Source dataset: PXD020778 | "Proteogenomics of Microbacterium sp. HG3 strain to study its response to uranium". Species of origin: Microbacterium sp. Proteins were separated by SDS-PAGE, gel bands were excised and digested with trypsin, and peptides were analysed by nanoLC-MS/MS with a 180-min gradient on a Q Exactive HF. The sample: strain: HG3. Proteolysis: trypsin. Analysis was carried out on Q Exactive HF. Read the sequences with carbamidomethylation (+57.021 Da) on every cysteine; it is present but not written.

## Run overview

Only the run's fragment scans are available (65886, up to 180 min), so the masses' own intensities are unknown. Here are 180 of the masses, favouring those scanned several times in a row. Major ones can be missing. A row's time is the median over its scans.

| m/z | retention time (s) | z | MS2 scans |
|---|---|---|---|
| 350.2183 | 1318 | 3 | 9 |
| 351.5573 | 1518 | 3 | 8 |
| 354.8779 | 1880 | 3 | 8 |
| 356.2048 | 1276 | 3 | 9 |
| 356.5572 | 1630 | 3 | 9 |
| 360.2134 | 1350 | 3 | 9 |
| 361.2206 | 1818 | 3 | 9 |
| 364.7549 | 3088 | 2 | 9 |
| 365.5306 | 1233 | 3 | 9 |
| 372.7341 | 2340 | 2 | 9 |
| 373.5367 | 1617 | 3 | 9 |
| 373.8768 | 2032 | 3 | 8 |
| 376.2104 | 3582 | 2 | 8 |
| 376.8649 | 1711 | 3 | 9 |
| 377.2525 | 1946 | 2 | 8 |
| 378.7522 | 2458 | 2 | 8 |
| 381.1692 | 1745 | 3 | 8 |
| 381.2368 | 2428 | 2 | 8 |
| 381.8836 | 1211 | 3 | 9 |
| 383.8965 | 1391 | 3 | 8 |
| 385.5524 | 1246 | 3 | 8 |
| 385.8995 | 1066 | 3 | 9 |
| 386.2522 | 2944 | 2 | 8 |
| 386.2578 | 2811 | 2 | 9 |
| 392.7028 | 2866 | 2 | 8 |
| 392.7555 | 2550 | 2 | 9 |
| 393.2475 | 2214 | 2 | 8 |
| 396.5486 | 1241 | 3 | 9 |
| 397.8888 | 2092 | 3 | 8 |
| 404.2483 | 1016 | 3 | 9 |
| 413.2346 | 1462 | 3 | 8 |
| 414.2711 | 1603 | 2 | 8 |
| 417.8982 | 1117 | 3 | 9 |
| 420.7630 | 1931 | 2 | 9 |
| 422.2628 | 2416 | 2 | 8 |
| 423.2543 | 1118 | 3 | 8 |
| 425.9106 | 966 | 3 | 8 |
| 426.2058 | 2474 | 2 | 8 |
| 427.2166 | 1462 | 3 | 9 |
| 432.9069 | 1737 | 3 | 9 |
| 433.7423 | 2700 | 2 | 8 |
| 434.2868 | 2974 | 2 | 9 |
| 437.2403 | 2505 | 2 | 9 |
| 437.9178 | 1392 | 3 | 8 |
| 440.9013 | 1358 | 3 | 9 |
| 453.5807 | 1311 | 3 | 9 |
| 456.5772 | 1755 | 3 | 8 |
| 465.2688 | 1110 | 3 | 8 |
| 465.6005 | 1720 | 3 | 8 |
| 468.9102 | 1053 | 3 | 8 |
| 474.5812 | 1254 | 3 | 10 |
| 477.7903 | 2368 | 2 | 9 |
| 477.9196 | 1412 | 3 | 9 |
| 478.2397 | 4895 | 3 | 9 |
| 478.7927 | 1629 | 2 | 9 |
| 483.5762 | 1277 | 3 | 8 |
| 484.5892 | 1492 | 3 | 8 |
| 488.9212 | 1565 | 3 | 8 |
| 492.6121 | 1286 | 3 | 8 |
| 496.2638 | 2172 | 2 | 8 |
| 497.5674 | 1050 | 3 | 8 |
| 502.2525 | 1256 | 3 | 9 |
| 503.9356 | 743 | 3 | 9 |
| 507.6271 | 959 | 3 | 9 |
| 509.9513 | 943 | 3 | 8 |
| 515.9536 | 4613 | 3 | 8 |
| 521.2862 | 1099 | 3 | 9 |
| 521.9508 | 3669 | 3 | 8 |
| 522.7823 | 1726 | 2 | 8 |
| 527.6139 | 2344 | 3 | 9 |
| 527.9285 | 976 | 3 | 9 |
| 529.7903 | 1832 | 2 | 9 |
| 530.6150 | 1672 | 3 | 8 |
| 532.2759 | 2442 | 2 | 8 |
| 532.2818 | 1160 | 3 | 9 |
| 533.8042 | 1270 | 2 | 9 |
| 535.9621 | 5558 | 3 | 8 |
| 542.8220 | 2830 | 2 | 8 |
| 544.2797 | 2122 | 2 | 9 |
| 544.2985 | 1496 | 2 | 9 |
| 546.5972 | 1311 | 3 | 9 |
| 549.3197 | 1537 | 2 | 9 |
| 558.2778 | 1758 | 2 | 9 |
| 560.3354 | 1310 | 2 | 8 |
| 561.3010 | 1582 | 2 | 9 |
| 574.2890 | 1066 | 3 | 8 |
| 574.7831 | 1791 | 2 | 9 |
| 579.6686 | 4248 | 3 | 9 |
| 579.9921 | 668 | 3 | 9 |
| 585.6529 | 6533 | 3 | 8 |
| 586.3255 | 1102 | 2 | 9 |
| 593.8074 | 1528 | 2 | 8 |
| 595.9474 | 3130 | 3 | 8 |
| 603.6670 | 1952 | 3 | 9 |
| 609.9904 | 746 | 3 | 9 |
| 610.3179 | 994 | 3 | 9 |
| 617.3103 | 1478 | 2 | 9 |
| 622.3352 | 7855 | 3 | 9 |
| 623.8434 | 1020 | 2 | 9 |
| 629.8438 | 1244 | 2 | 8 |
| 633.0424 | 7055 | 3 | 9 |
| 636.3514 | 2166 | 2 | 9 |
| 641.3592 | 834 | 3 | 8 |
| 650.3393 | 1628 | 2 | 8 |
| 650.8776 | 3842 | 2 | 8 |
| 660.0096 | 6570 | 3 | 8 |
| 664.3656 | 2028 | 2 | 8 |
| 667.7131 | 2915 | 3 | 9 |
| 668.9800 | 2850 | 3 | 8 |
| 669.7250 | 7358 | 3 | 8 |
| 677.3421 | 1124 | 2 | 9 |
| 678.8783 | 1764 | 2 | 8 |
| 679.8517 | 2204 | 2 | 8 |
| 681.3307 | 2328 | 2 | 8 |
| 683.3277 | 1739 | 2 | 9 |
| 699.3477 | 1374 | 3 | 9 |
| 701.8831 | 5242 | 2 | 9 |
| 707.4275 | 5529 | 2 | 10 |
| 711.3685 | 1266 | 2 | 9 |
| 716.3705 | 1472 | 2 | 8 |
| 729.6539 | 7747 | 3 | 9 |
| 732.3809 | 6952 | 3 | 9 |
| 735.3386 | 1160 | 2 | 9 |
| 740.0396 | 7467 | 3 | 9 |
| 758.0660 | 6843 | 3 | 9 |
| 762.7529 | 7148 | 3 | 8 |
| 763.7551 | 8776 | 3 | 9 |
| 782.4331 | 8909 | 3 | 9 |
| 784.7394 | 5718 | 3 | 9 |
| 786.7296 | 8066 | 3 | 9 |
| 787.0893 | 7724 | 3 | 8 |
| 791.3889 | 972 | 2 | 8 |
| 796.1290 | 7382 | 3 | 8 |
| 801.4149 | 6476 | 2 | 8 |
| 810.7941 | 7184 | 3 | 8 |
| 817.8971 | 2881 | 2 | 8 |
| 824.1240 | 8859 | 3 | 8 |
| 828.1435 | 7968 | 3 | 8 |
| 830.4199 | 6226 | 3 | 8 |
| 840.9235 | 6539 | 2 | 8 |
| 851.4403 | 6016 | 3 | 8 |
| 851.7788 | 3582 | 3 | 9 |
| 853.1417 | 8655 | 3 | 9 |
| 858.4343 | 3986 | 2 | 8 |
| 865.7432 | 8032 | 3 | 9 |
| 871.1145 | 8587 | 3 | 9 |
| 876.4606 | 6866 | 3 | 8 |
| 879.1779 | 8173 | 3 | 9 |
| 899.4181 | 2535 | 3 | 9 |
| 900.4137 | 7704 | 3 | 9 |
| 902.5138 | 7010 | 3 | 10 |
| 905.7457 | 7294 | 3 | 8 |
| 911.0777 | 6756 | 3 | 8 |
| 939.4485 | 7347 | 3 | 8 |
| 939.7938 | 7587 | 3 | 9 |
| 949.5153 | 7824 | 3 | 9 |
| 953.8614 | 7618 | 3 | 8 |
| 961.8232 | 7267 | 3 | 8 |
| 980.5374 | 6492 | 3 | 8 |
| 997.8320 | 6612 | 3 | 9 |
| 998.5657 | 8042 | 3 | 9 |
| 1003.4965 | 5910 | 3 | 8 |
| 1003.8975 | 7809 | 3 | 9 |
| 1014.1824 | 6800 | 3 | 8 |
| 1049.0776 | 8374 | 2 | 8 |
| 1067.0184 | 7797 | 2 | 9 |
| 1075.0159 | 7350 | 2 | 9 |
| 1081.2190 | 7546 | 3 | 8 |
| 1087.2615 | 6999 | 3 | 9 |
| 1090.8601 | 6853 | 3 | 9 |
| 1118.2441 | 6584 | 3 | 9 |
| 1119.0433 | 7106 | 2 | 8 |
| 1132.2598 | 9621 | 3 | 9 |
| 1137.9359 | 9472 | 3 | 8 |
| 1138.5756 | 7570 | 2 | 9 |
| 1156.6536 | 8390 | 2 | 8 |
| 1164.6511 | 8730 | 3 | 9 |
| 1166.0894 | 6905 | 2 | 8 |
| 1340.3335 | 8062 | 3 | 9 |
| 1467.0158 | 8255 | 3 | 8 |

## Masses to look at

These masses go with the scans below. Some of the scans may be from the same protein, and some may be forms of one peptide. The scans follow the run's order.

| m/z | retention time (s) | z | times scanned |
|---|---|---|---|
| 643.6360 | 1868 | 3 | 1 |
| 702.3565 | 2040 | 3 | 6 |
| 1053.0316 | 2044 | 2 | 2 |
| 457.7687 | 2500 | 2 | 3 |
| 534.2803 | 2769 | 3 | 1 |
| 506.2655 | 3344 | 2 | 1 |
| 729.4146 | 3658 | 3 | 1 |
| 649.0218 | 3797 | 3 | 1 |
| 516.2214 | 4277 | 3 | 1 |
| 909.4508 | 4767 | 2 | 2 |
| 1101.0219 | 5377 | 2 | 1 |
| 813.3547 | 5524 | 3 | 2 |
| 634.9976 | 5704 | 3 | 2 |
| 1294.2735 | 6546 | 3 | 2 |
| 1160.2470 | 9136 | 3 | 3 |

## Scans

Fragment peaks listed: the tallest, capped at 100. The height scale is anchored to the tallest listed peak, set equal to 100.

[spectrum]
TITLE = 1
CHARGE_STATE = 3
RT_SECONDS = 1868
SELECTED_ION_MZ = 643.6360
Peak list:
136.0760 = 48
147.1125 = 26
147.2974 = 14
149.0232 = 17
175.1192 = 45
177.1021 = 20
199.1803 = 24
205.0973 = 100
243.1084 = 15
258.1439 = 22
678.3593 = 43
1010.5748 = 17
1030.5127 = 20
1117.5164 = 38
Fragment annotation:
175.1192,y(1) +R
678.3593,y(6)
1030.5127,y(10)
205.0973,b(2) +FG
177.1021,a(2)
243.1084,int GAN
136.0760,Y immonium
Best match: FGANYATSSGGTHGAEFVR, probability 90%
Protein: MerR family transcriptional regulator (NMQ05_02195, A0ACD4B6W0, Microbacterium maritypicum)

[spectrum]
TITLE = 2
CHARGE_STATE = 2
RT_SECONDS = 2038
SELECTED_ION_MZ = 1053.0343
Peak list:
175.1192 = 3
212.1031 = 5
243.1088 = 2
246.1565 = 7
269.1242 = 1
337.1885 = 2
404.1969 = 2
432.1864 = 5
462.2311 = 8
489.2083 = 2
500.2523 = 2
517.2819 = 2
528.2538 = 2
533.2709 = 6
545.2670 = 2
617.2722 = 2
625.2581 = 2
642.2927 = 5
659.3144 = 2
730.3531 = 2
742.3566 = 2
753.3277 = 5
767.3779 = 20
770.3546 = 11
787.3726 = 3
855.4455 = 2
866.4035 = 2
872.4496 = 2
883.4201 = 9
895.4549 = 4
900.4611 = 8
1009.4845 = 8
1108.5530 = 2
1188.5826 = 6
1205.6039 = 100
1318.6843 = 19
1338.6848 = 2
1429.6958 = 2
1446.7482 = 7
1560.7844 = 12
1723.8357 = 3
Fragment annotation:
175.1192,y(1) +R
246.1565,y(2) +A
462.2311,y(4) +SE
533.2709,y(5) +A
767.3779,y(7) +PH
1009.4845,y(9) +NQ
1108.5530,y(10) +V
1205.6039,y(11) +P
1318.6843,y(12) +L
1446.7482,y(13) +Q
1560.7844,y(14) +N
1723.8357,y(15) +Y
545.2670,b(5)
659.3144,b(6) +N
787.3726,b(7) +Q
900.4611,b(8) +L
1338.6848,b(12)
1188.5826,y(11)-NH3
528.2538,b(5)-NH3
642.2927,b(6)-NH3
770.3546,b(7)-NH3
883.4201,b(8)-NH3
212.1031,int PN
243.1088,int NQ
269.1242,int GPN
432.1864,int GPNY
489.2083,int PNYN
617.2722,int PNYNQ
730.3531,int PNYNQL
Best match: IGPNYNQLPVNQPHASEAR, probability 99%

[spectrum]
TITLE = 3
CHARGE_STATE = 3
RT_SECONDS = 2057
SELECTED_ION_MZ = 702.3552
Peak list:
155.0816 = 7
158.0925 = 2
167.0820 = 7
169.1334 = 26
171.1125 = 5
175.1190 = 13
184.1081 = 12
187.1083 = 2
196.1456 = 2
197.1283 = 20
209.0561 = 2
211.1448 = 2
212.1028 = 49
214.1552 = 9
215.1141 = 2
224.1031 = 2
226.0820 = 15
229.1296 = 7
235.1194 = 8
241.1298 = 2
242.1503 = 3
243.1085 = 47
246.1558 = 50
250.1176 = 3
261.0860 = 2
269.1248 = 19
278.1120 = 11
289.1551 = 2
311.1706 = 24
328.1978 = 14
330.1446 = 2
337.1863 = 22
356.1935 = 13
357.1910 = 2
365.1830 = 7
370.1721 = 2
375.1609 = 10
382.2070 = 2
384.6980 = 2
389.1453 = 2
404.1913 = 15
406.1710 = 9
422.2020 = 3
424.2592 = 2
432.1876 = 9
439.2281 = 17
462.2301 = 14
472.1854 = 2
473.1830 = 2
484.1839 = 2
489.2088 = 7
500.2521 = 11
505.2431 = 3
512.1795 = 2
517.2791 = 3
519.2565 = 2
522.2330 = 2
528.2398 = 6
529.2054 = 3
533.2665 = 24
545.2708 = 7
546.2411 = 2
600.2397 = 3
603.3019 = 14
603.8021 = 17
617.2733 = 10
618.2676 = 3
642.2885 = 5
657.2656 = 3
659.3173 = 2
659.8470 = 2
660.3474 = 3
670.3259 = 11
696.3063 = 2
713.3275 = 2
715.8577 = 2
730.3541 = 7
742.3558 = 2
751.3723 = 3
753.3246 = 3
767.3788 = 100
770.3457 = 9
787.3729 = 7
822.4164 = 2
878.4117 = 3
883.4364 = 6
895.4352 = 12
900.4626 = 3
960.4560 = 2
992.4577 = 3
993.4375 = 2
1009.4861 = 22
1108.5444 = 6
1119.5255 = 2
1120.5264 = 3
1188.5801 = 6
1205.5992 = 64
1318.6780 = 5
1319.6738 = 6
Same neutral mass as scan 2, in a different charge state and at about the same time. Recurring here: that scan's y(2), y(4), y(5), y(7), y(9), y(10), y(11) and y(12).
Fragment annotation:
175.1190,y(1) +R
246.1558,y(2) +A
462.2301,y(4) +SE
533.2665,y(5) +A
670.3259,y(6) +H
767.3788,y(7) +P
895.4352,y(8) +Q
1009.4861,y(9) +N
505.2431,y(9)^2
1108.5444,y(10) +V
1205.5992,y(11) +P
603.3019,y(11)^2
1318.6780,y(12) +L
659.8470,y(12)^2
171.1125,b(2) +IG
382.2070,b(4) +PN
545.2708,b(5) +Y
659.3173,b(6) +N
787.3729,b(7) +Q
900.4626,b(8) +L
822.4164,b(15)^2
158.0925,y(1)-NH3
229.1296,y(2)-NH3
357.1910,y(3)-H2O
878.4117,y(8)-NH3
992.4577,y(9)-NH3
1188.5801,y(11)-NH3
365.1830,b(4)-NH3
528.2398,b(5)-NH3
642.2885,b(6)-NH3
770.3457,b(7)-NH3
883.4364,b(8)-NH3
517.2791,a(5)
155.0816,int GP
169.1334,int PV-CO
184.1081,int PN-CO
197.1283,int PV
211.1448,int LP
212.1028,int PN
214.1552,int QL-CO
215.1141,int NQ-CO
235.1194,int PH
242.1503,int QL
243.1085,int NQ
250.1176,int NY-CO
269.1248,int GPN
278.1120,int NY
311.1706,int PVN
356.1935,int NQL
406.1710,int YNQ
432.1876,int GPNY
439.2281,int PVNQ
489.2088,int PNYN
519.2565,int YNQL
522.2330,int PHASE
730.3541,int PNYNQL
603.8021,y(11)^2 iso1
1319.6738,y(12) iso1
Best match: IGPNYNQLPVNQPHASEAR, probability 99%

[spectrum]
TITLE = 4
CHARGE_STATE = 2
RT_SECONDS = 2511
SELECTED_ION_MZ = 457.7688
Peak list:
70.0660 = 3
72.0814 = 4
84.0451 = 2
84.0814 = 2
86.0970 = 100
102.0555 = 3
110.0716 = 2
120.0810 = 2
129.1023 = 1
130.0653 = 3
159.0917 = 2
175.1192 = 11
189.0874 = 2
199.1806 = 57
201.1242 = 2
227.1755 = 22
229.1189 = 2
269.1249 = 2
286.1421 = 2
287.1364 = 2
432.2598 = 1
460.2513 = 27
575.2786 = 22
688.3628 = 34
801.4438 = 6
Fragment annotation:
175.1192,y(1) +R
460.2513,y(4) +GVE
575.2786,y(5) +D
688.3628,y(6) +I
801.4438,y(7) +L
227.1755,b(2) +LL
287.1364,y(2)-NH3
199.1806,a(2)
201.1242,int ID-CO
229.1189,int ID
286.1421,int IDG
72.0814,V immonium
84.0451,E-H2O immonium
86.0970,L/I immonium
102.0555,E immonium
Best match: LLIDGVER, probability 50%; else LLLDGVER, probability 50%
The I/L forms fit the peaks equally well.
Protein: DUF4097 domain-containing protein (F6W70_11815, A0AAD3X0Q0, Microbacterium maritypicum)

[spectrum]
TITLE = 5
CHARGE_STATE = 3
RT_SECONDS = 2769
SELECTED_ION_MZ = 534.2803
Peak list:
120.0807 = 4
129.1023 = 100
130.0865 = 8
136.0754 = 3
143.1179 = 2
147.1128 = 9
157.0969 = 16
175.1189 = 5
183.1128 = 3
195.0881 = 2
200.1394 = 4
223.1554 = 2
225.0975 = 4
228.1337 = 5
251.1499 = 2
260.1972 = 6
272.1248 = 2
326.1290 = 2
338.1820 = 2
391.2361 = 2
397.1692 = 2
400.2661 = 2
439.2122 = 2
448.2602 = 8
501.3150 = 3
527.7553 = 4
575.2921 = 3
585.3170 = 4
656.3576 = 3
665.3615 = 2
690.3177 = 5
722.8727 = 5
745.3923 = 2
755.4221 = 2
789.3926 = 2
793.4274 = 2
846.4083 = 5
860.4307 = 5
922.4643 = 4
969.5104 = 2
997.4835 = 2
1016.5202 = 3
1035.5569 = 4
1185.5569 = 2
Fragment annotation:
147.1128,y(1) +K
260.1972,y(2) +I
391.2361,y(3) +M
448.2602,y(4) +G
585.3170,y(5) +H
656.3576,y(6) +A
755.4221,y(7) +V
969.5104,y(9) +VD
665.3615,y(12)^2 +GFR
722.8727,y(13)^2 +D
157.0969,b(2) +GV
272.1248,b(3) +D
846.4083,b(8)
1016.5202,b(10) +VA
130.0865,y(1)-NH3
129.1023,a(2)
195.0881,int HG
326.1290,int HGM
439.2122,int HGMI
120.0807,F immonium
Best match: GVDGFRVDVAHGMIK, probability 99%
Protein: Glycoside hydrolase family 13 protein (F6W70_11525, A0AAD3ZY46, Microbacterium maritypicum)

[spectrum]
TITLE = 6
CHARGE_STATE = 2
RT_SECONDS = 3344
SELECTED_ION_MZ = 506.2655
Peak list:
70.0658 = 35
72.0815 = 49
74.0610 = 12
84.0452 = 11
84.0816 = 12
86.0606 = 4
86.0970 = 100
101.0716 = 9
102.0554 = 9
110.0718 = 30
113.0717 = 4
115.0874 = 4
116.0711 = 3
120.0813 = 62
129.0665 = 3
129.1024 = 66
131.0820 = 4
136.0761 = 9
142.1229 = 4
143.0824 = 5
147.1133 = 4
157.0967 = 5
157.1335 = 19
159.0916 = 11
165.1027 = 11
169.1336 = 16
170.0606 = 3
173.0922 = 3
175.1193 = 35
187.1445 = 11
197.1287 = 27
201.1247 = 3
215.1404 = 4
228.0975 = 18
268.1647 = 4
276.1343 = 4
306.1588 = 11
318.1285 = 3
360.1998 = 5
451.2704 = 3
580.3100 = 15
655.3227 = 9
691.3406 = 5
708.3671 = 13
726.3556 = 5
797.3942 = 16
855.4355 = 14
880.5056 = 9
Fragment annotation:
175.1193,y(1) +R
451.2704,y(3) +LY
580.3100,y(4) +E
708.3671,y(5) +Q
855.4355,y(6) +F
157.0967,b(2) +GV
691.3406,y(5)-NH3
129.1024,a(2)
276.1343,int FQ
72.0815,V immonium
84.0452,E-H2O immonium
86.0970,L/I immonium
101.0716,Q immonium
102.0554,E immonium
120.0813,F immonium
136.0761,Y immonium
Best match: GVFQELYR, probability 98%
Protein: PucR family transcriptional regulator (F6W70_04610, A0AAD4A0P2, Microbacterium maritypicum)

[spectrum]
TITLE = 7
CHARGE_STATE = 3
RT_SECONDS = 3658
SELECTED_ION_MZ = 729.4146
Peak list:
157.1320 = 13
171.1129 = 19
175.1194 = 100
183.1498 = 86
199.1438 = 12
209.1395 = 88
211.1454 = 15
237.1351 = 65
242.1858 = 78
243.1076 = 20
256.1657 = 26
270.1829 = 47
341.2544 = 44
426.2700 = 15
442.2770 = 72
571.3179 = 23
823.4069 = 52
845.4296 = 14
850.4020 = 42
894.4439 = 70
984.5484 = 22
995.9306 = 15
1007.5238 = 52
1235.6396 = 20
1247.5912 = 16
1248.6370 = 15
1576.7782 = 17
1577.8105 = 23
Fragment annotation:
175.1194,y(1) +R
442.2770,y(4) +PGI
571.3179,y(5) +E
823.4069,y(7) +HD
894.4439,y(8) +A
1007.5238,y(9) +I
1235.6396,y(11) +DI
242.1858,b(2) +LK
341.2544,b(3) +V
171.1129,int GL
243.1076,int GGQ
270.1829,int VGL
Best match: LKVGLVGGQVDIIAHDEPGIR, probability 99%
Protein: DUF4097 domain-containing protein (F6W70_11815, A0AAD3X0Q0, Microbacterium maritypicum)

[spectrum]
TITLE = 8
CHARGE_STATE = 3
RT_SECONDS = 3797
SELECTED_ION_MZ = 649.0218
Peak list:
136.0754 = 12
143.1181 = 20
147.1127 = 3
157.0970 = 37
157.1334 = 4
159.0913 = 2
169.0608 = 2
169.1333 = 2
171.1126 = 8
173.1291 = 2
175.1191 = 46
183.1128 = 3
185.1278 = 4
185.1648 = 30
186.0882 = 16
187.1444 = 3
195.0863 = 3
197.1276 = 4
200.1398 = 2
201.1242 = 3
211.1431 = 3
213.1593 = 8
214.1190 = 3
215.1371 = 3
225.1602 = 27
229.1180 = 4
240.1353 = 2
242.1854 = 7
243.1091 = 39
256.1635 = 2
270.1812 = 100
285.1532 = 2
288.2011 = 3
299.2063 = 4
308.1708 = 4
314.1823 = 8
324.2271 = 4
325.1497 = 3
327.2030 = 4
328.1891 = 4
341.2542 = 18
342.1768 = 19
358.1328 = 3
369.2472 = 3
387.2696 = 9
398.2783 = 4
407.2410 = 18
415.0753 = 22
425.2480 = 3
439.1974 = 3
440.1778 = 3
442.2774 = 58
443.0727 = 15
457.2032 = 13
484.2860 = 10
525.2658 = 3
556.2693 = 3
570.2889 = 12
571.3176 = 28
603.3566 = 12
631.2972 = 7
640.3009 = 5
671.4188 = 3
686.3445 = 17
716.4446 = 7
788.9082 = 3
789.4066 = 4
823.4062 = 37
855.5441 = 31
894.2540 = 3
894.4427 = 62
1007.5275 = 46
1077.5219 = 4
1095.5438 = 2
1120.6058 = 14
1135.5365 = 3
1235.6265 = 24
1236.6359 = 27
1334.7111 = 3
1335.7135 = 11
Compared with scan 7, the neutral mass is about 241.18 Da lighter. Recurring here: that scan's y(1), y(4), y(5), y(7), y(8), y(9) and y(11).
Fragment annotation:
175.1191,y(1) +R
288.2011,y(2) +I
442.2774,y(4) +PG
571.3176,y(5) +E
686.3445,y(6) +D
823.4062,y(7) +H
894.4427,y(8) +A
1007.5275,y(9) +I
1120.6058,y(10) +I
1235.6265,y(11) +D
1334.7111,y(12) +V
788.9082,y(15)^2 +GGQ
157.0970,b(2) +VG
270.1812,b(3) +L
369.2472,b(4) +V
425.2480,y(4)-NH3
242.1854,a(3)
341.2542,a(4)
143.1181,int GL-CO
157.1334,int IA-CO
171.1126,int GL
185.1278,int IA
185.1648,int LV-CO
186.0882,int GQ
201.1242,int DI-CO
213.1593,int LV
214.1190,int VGG
229.1180,int DI
243.1091,int GGQ
285.1532,int GQV
327.2030,int GLVG
328.1891,int VDI
342.1768,int VGGQ
789.4066,y(15)^2 iso1
1236.6359,y(11) iso1
Best match: VGLVGGQVDIIAHDEPGIR, probability 99%
Protein: DUF4097 domain-containing protein (F6W70_11815, A0AAD3X0Q0, Microbacterium maritypicum)

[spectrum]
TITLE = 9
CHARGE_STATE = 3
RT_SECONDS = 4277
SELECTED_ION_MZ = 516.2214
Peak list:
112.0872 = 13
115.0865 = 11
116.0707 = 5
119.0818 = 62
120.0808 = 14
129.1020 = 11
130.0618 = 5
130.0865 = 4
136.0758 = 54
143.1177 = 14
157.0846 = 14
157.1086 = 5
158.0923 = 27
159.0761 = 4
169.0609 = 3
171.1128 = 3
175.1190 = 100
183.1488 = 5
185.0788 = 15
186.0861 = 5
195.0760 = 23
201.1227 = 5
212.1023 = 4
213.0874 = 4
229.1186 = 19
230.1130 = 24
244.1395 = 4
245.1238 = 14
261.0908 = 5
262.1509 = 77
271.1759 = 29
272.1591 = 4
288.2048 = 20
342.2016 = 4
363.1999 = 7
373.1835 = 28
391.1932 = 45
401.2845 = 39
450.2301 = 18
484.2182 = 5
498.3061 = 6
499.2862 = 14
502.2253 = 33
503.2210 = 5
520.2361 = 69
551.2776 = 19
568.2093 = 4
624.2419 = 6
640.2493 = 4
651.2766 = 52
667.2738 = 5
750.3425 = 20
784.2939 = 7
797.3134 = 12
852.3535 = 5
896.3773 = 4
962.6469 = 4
Fragment annotation:
175.1190,y(1) +R
262.1509,y(2) +S
391.1932,y(3) +E
520.2361,y(4) +E
157.1086,y(1)-H2O
158.0923,y(1)-NH3
244.1395,y(2)-H2O
245.1238,y(2)-NH3
373.1835,y(3)-H2O
502.2253,y(4)-H2O
115.0865,a(2)
230.1130,a(3)
201.1227,int ID-CO
229.1186,int ID
112.0872,R-NH3 immonium
Best match: AADEPEDAIDEESR, probability 90%
Protein: Sodium:proton antiporter (NS220_13125, A0A147EUP5, Microbacterium testaceum)

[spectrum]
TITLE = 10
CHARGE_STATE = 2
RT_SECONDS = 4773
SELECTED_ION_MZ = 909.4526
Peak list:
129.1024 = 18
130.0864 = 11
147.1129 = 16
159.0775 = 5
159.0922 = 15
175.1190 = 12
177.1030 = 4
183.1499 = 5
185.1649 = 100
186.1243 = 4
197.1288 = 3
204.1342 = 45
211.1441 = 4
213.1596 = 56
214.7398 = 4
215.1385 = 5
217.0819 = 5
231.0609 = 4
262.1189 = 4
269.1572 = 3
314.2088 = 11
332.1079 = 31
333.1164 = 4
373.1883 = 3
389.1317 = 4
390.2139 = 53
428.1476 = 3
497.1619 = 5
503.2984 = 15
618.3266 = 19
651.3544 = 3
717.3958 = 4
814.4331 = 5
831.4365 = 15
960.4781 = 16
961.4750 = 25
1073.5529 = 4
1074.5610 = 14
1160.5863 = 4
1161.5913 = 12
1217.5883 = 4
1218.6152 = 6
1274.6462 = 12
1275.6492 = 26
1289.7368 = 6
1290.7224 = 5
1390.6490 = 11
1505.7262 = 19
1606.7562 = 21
Fragment annotation:
147.1129,y(1) +K
204.1342,y(2) +G
390.2139,y(3) +W
503.2984,y(4) +I
618.3266,y(5) +D
717.3958,y(6) +V
831.4365,y(7) +N
960.4781,y(8) +E
1160.5863,y(10) +SI
1274.6462,y(12) +GG
213.1596,b(2) +VI
314.2088,b(3) +T
129.1024,y(1)-H2O
130.0864,y(1)-NH3
186.1243,y(2)-H2O
373.1883,y(3)-NH3
185.1649,a(2)
197.1288,int IT-H2O
215.1385,int IT
217.0819,int TN[Deamidated]
231.0609,int N[Deamidated]D
332.1079,int TN[Deamidated]D
389.1317,int TN[Deamidated]DG
159.0922,W immonium
Best match: VITN[Deamidated]DGGSIENVDIWGK, probability 35%

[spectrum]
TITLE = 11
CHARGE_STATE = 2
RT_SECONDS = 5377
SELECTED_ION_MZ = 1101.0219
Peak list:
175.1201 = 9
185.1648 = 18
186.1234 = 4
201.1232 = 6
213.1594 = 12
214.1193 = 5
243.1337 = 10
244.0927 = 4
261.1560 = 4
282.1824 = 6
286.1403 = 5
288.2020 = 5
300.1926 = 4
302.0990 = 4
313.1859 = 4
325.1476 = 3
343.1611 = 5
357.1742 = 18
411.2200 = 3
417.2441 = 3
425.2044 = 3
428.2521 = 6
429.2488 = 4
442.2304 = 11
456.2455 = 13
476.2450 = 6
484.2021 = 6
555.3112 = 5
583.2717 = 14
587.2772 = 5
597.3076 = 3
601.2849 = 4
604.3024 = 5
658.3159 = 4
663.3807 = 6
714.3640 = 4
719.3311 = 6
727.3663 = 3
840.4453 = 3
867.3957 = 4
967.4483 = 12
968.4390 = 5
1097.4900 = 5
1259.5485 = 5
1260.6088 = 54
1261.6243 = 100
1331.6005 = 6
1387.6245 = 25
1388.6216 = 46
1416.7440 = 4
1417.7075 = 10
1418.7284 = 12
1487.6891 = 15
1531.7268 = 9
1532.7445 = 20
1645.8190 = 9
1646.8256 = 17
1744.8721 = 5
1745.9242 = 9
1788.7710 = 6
Fragment annotation: no assignments
Best match: no peptide assigned

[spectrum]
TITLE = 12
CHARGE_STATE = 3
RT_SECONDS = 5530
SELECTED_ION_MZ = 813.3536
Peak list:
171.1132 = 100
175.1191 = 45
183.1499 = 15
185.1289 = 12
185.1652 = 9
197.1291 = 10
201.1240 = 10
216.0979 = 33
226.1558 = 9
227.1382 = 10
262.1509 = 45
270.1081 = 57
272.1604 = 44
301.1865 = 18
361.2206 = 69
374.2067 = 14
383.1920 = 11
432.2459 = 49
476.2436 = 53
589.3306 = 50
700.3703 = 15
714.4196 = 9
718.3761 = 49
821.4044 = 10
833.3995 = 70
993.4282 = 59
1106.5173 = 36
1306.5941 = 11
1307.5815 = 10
Fragment annotation: no assignments
Best match: unknown

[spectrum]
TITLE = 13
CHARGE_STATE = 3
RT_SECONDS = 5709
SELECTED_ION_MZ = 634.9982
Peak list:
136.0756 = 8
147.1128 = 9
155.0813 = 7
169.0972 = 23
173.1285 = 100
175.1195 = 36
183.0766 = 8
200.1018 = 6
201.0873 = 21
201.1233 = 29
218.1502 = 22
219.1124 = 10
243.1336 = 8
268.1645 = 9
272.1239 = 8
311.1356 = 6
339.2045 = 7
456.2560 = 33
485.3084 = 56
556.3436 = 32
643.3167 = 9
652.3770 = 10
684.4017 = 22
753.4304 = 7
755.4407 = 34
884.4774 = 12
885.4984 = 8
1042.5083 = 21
Fragment annotation:
147.1128,y(1) +K
218.1502,y(2) +A
485.3084,y(5) +PAV
556.3436,y(6) +A
684.4017,y(7) +Q
755.4407,y(8) +A
884.4774,y(9) +E
201.1233,b(2) +SL
173.1285,a(2)
169.0972,int AP
183.0766,int AE-H2O
200.1018,int AQ
201.0873,int AE
219.1124,int FA
243.1336,int LE
268.1645,int PAV
272.1239,int AEA
339.2045,int APAV
Best match: SLFAEAESALEAQAPAVAK, probability 90%

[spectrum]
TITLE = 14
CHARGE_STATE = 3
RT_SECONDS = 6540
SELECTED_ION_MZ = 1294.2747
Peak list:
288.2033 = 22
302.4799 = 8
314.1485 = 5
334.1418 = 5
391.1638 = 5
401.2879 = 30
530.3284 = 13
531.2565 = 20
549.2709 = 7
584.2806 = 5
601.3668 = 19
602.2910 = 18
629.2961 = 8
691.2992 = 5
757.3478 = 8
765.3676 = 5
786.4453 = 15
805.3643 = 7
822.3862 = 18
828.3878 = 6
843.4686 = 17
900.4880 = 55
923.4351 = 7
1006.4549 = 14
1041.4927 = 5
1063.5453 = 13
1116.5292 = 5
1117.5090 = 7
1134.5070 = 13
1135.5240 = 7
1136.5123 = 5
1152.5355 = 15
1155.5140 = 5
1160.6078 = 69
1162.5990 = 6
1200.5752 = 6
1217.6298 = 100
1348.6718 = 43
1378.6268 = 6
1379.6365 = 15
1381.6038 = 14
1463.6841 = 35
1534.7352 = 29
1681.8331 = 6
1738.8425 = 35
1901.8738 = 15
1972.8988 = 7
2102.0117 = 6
Fragment annotation:
288.2033,y(2) +LR
401.2879,y(3) +L
530.3284,y(4) +E
601.3668,y(5) +A
786.4453,y(7) +GQ
843.4686,y(8) +G
900.4880,y(9) +G
1063.5453,y(10) +Y
1160.6078,y(11) +P
1217.6298,y(12) +G
1348.6718,y(13) +M
1463.6841,y(14) +D
1534.7352,y(15) +A
1681.8331,y(16) +F
1738.8425,y(17) +G
1901.8738,y(18) +Y
1972.8988,y(19) +A
549.2709,b(5)
822.3862,b(7) +CL
923.4351,b(8) +T
1152.5355,b(10) +TQ
1378.6268,b(12) +PE
531.2565,b(5)-H2O
691.2992,b(6)-H2O
805.3643,b(7)-NH3
1006.4549,b(9)-H2O
1134.5070,b(10)-H2O
1135.5240,b(10)-NH3
314.1485,int GGQA
334.1418,int FAD
391.1638,int GFAD
629.2961,int PEPSFA
Best match: GLTNYCLTTQPEPSFAGAAYGFADMGPYGGGQAELLR, probability 99%

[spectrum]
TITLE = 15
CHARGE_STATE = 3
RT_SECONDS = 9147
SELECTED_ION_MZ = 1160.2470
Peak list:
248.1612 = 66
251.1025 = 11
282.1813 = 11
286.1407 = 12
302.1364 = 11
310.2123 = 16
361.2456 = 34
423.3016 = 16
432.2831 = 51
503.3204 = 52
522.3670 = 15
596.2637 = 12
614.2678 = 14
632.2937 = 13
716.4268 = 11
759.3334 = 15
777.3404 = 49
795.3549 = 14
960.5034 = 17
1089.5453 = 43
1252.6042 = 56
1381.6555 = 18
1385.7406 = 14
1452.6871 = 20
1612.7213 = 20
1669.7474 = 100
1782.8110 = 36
Fragment annotation: no assignments
Best match: unidentified

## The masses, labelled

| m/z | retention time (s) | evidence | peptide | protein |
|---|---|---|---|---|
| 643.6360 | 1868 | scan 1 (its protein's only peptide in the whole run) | FGANYATSSGGTHGAEFVR | MerR family transcriptional regulator (A0ACD4B6W0) (rests on one peptide) |
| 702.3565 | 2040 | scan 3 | IGPNYNQLPVNQPHASEAR | - |
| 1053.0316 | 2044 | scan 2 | IGPNYNQLPVNQPHASEAR | - |
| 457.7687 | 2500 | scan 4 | LLIDGVER (I or L uncertain) | DUF4097 domain-containing protein (A0AAD3X0Q0) |
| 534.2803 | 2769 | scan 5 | GVDGFRVDVAHGMIK | Glycoside hydrolase family 13 protein (A0AAD3ZY46) |
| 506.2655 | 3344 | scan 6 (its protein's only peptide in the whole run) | GVFQELYR | PucR family transcriptional regulator (A0AAD4A0P2) (rests on one peptide) |
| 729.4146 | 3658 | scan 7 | LKVGLVGGQVDIIAHDEPGIR | DUF4097 domain-containing protein (A0AAD3X0Q0) |
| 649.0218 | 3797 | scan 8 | VGLVGGQVDIIAHDEPGIR | DUF4097 domain-containing protein (A0AAD3X0Q0) |
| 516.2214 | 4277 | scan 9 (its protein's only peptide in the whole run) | AADEPEDAIDEESR | Sodium:proton antiporter (A0A147EUP5) (rests on one peptide) |
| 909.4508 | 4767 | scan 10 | VITN[Deamidated]DGGSIENVDIWGK (only a guess) | - |
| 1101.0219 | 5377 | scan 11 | unknown | - |
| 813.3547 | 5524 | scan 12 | unknown | - |
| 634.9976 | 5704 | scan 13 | SLFAEAESALEAQAPAVAK | - |
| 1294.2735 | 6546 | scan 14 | GLTNYCLTTQPEPSFAGAAYGFADMGPYGGGQAELLR | - |
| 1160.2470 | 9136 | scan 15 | unknown | - |

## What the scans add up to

- Scans 4, 7 and 8: 3 peptides of DUF4097 domain-containing protein (F6W70_11815, A0AAD3X0Q0, Microbacterium maritypicum). These scans cover residues 23-43 and 223-230 of its 279 residues.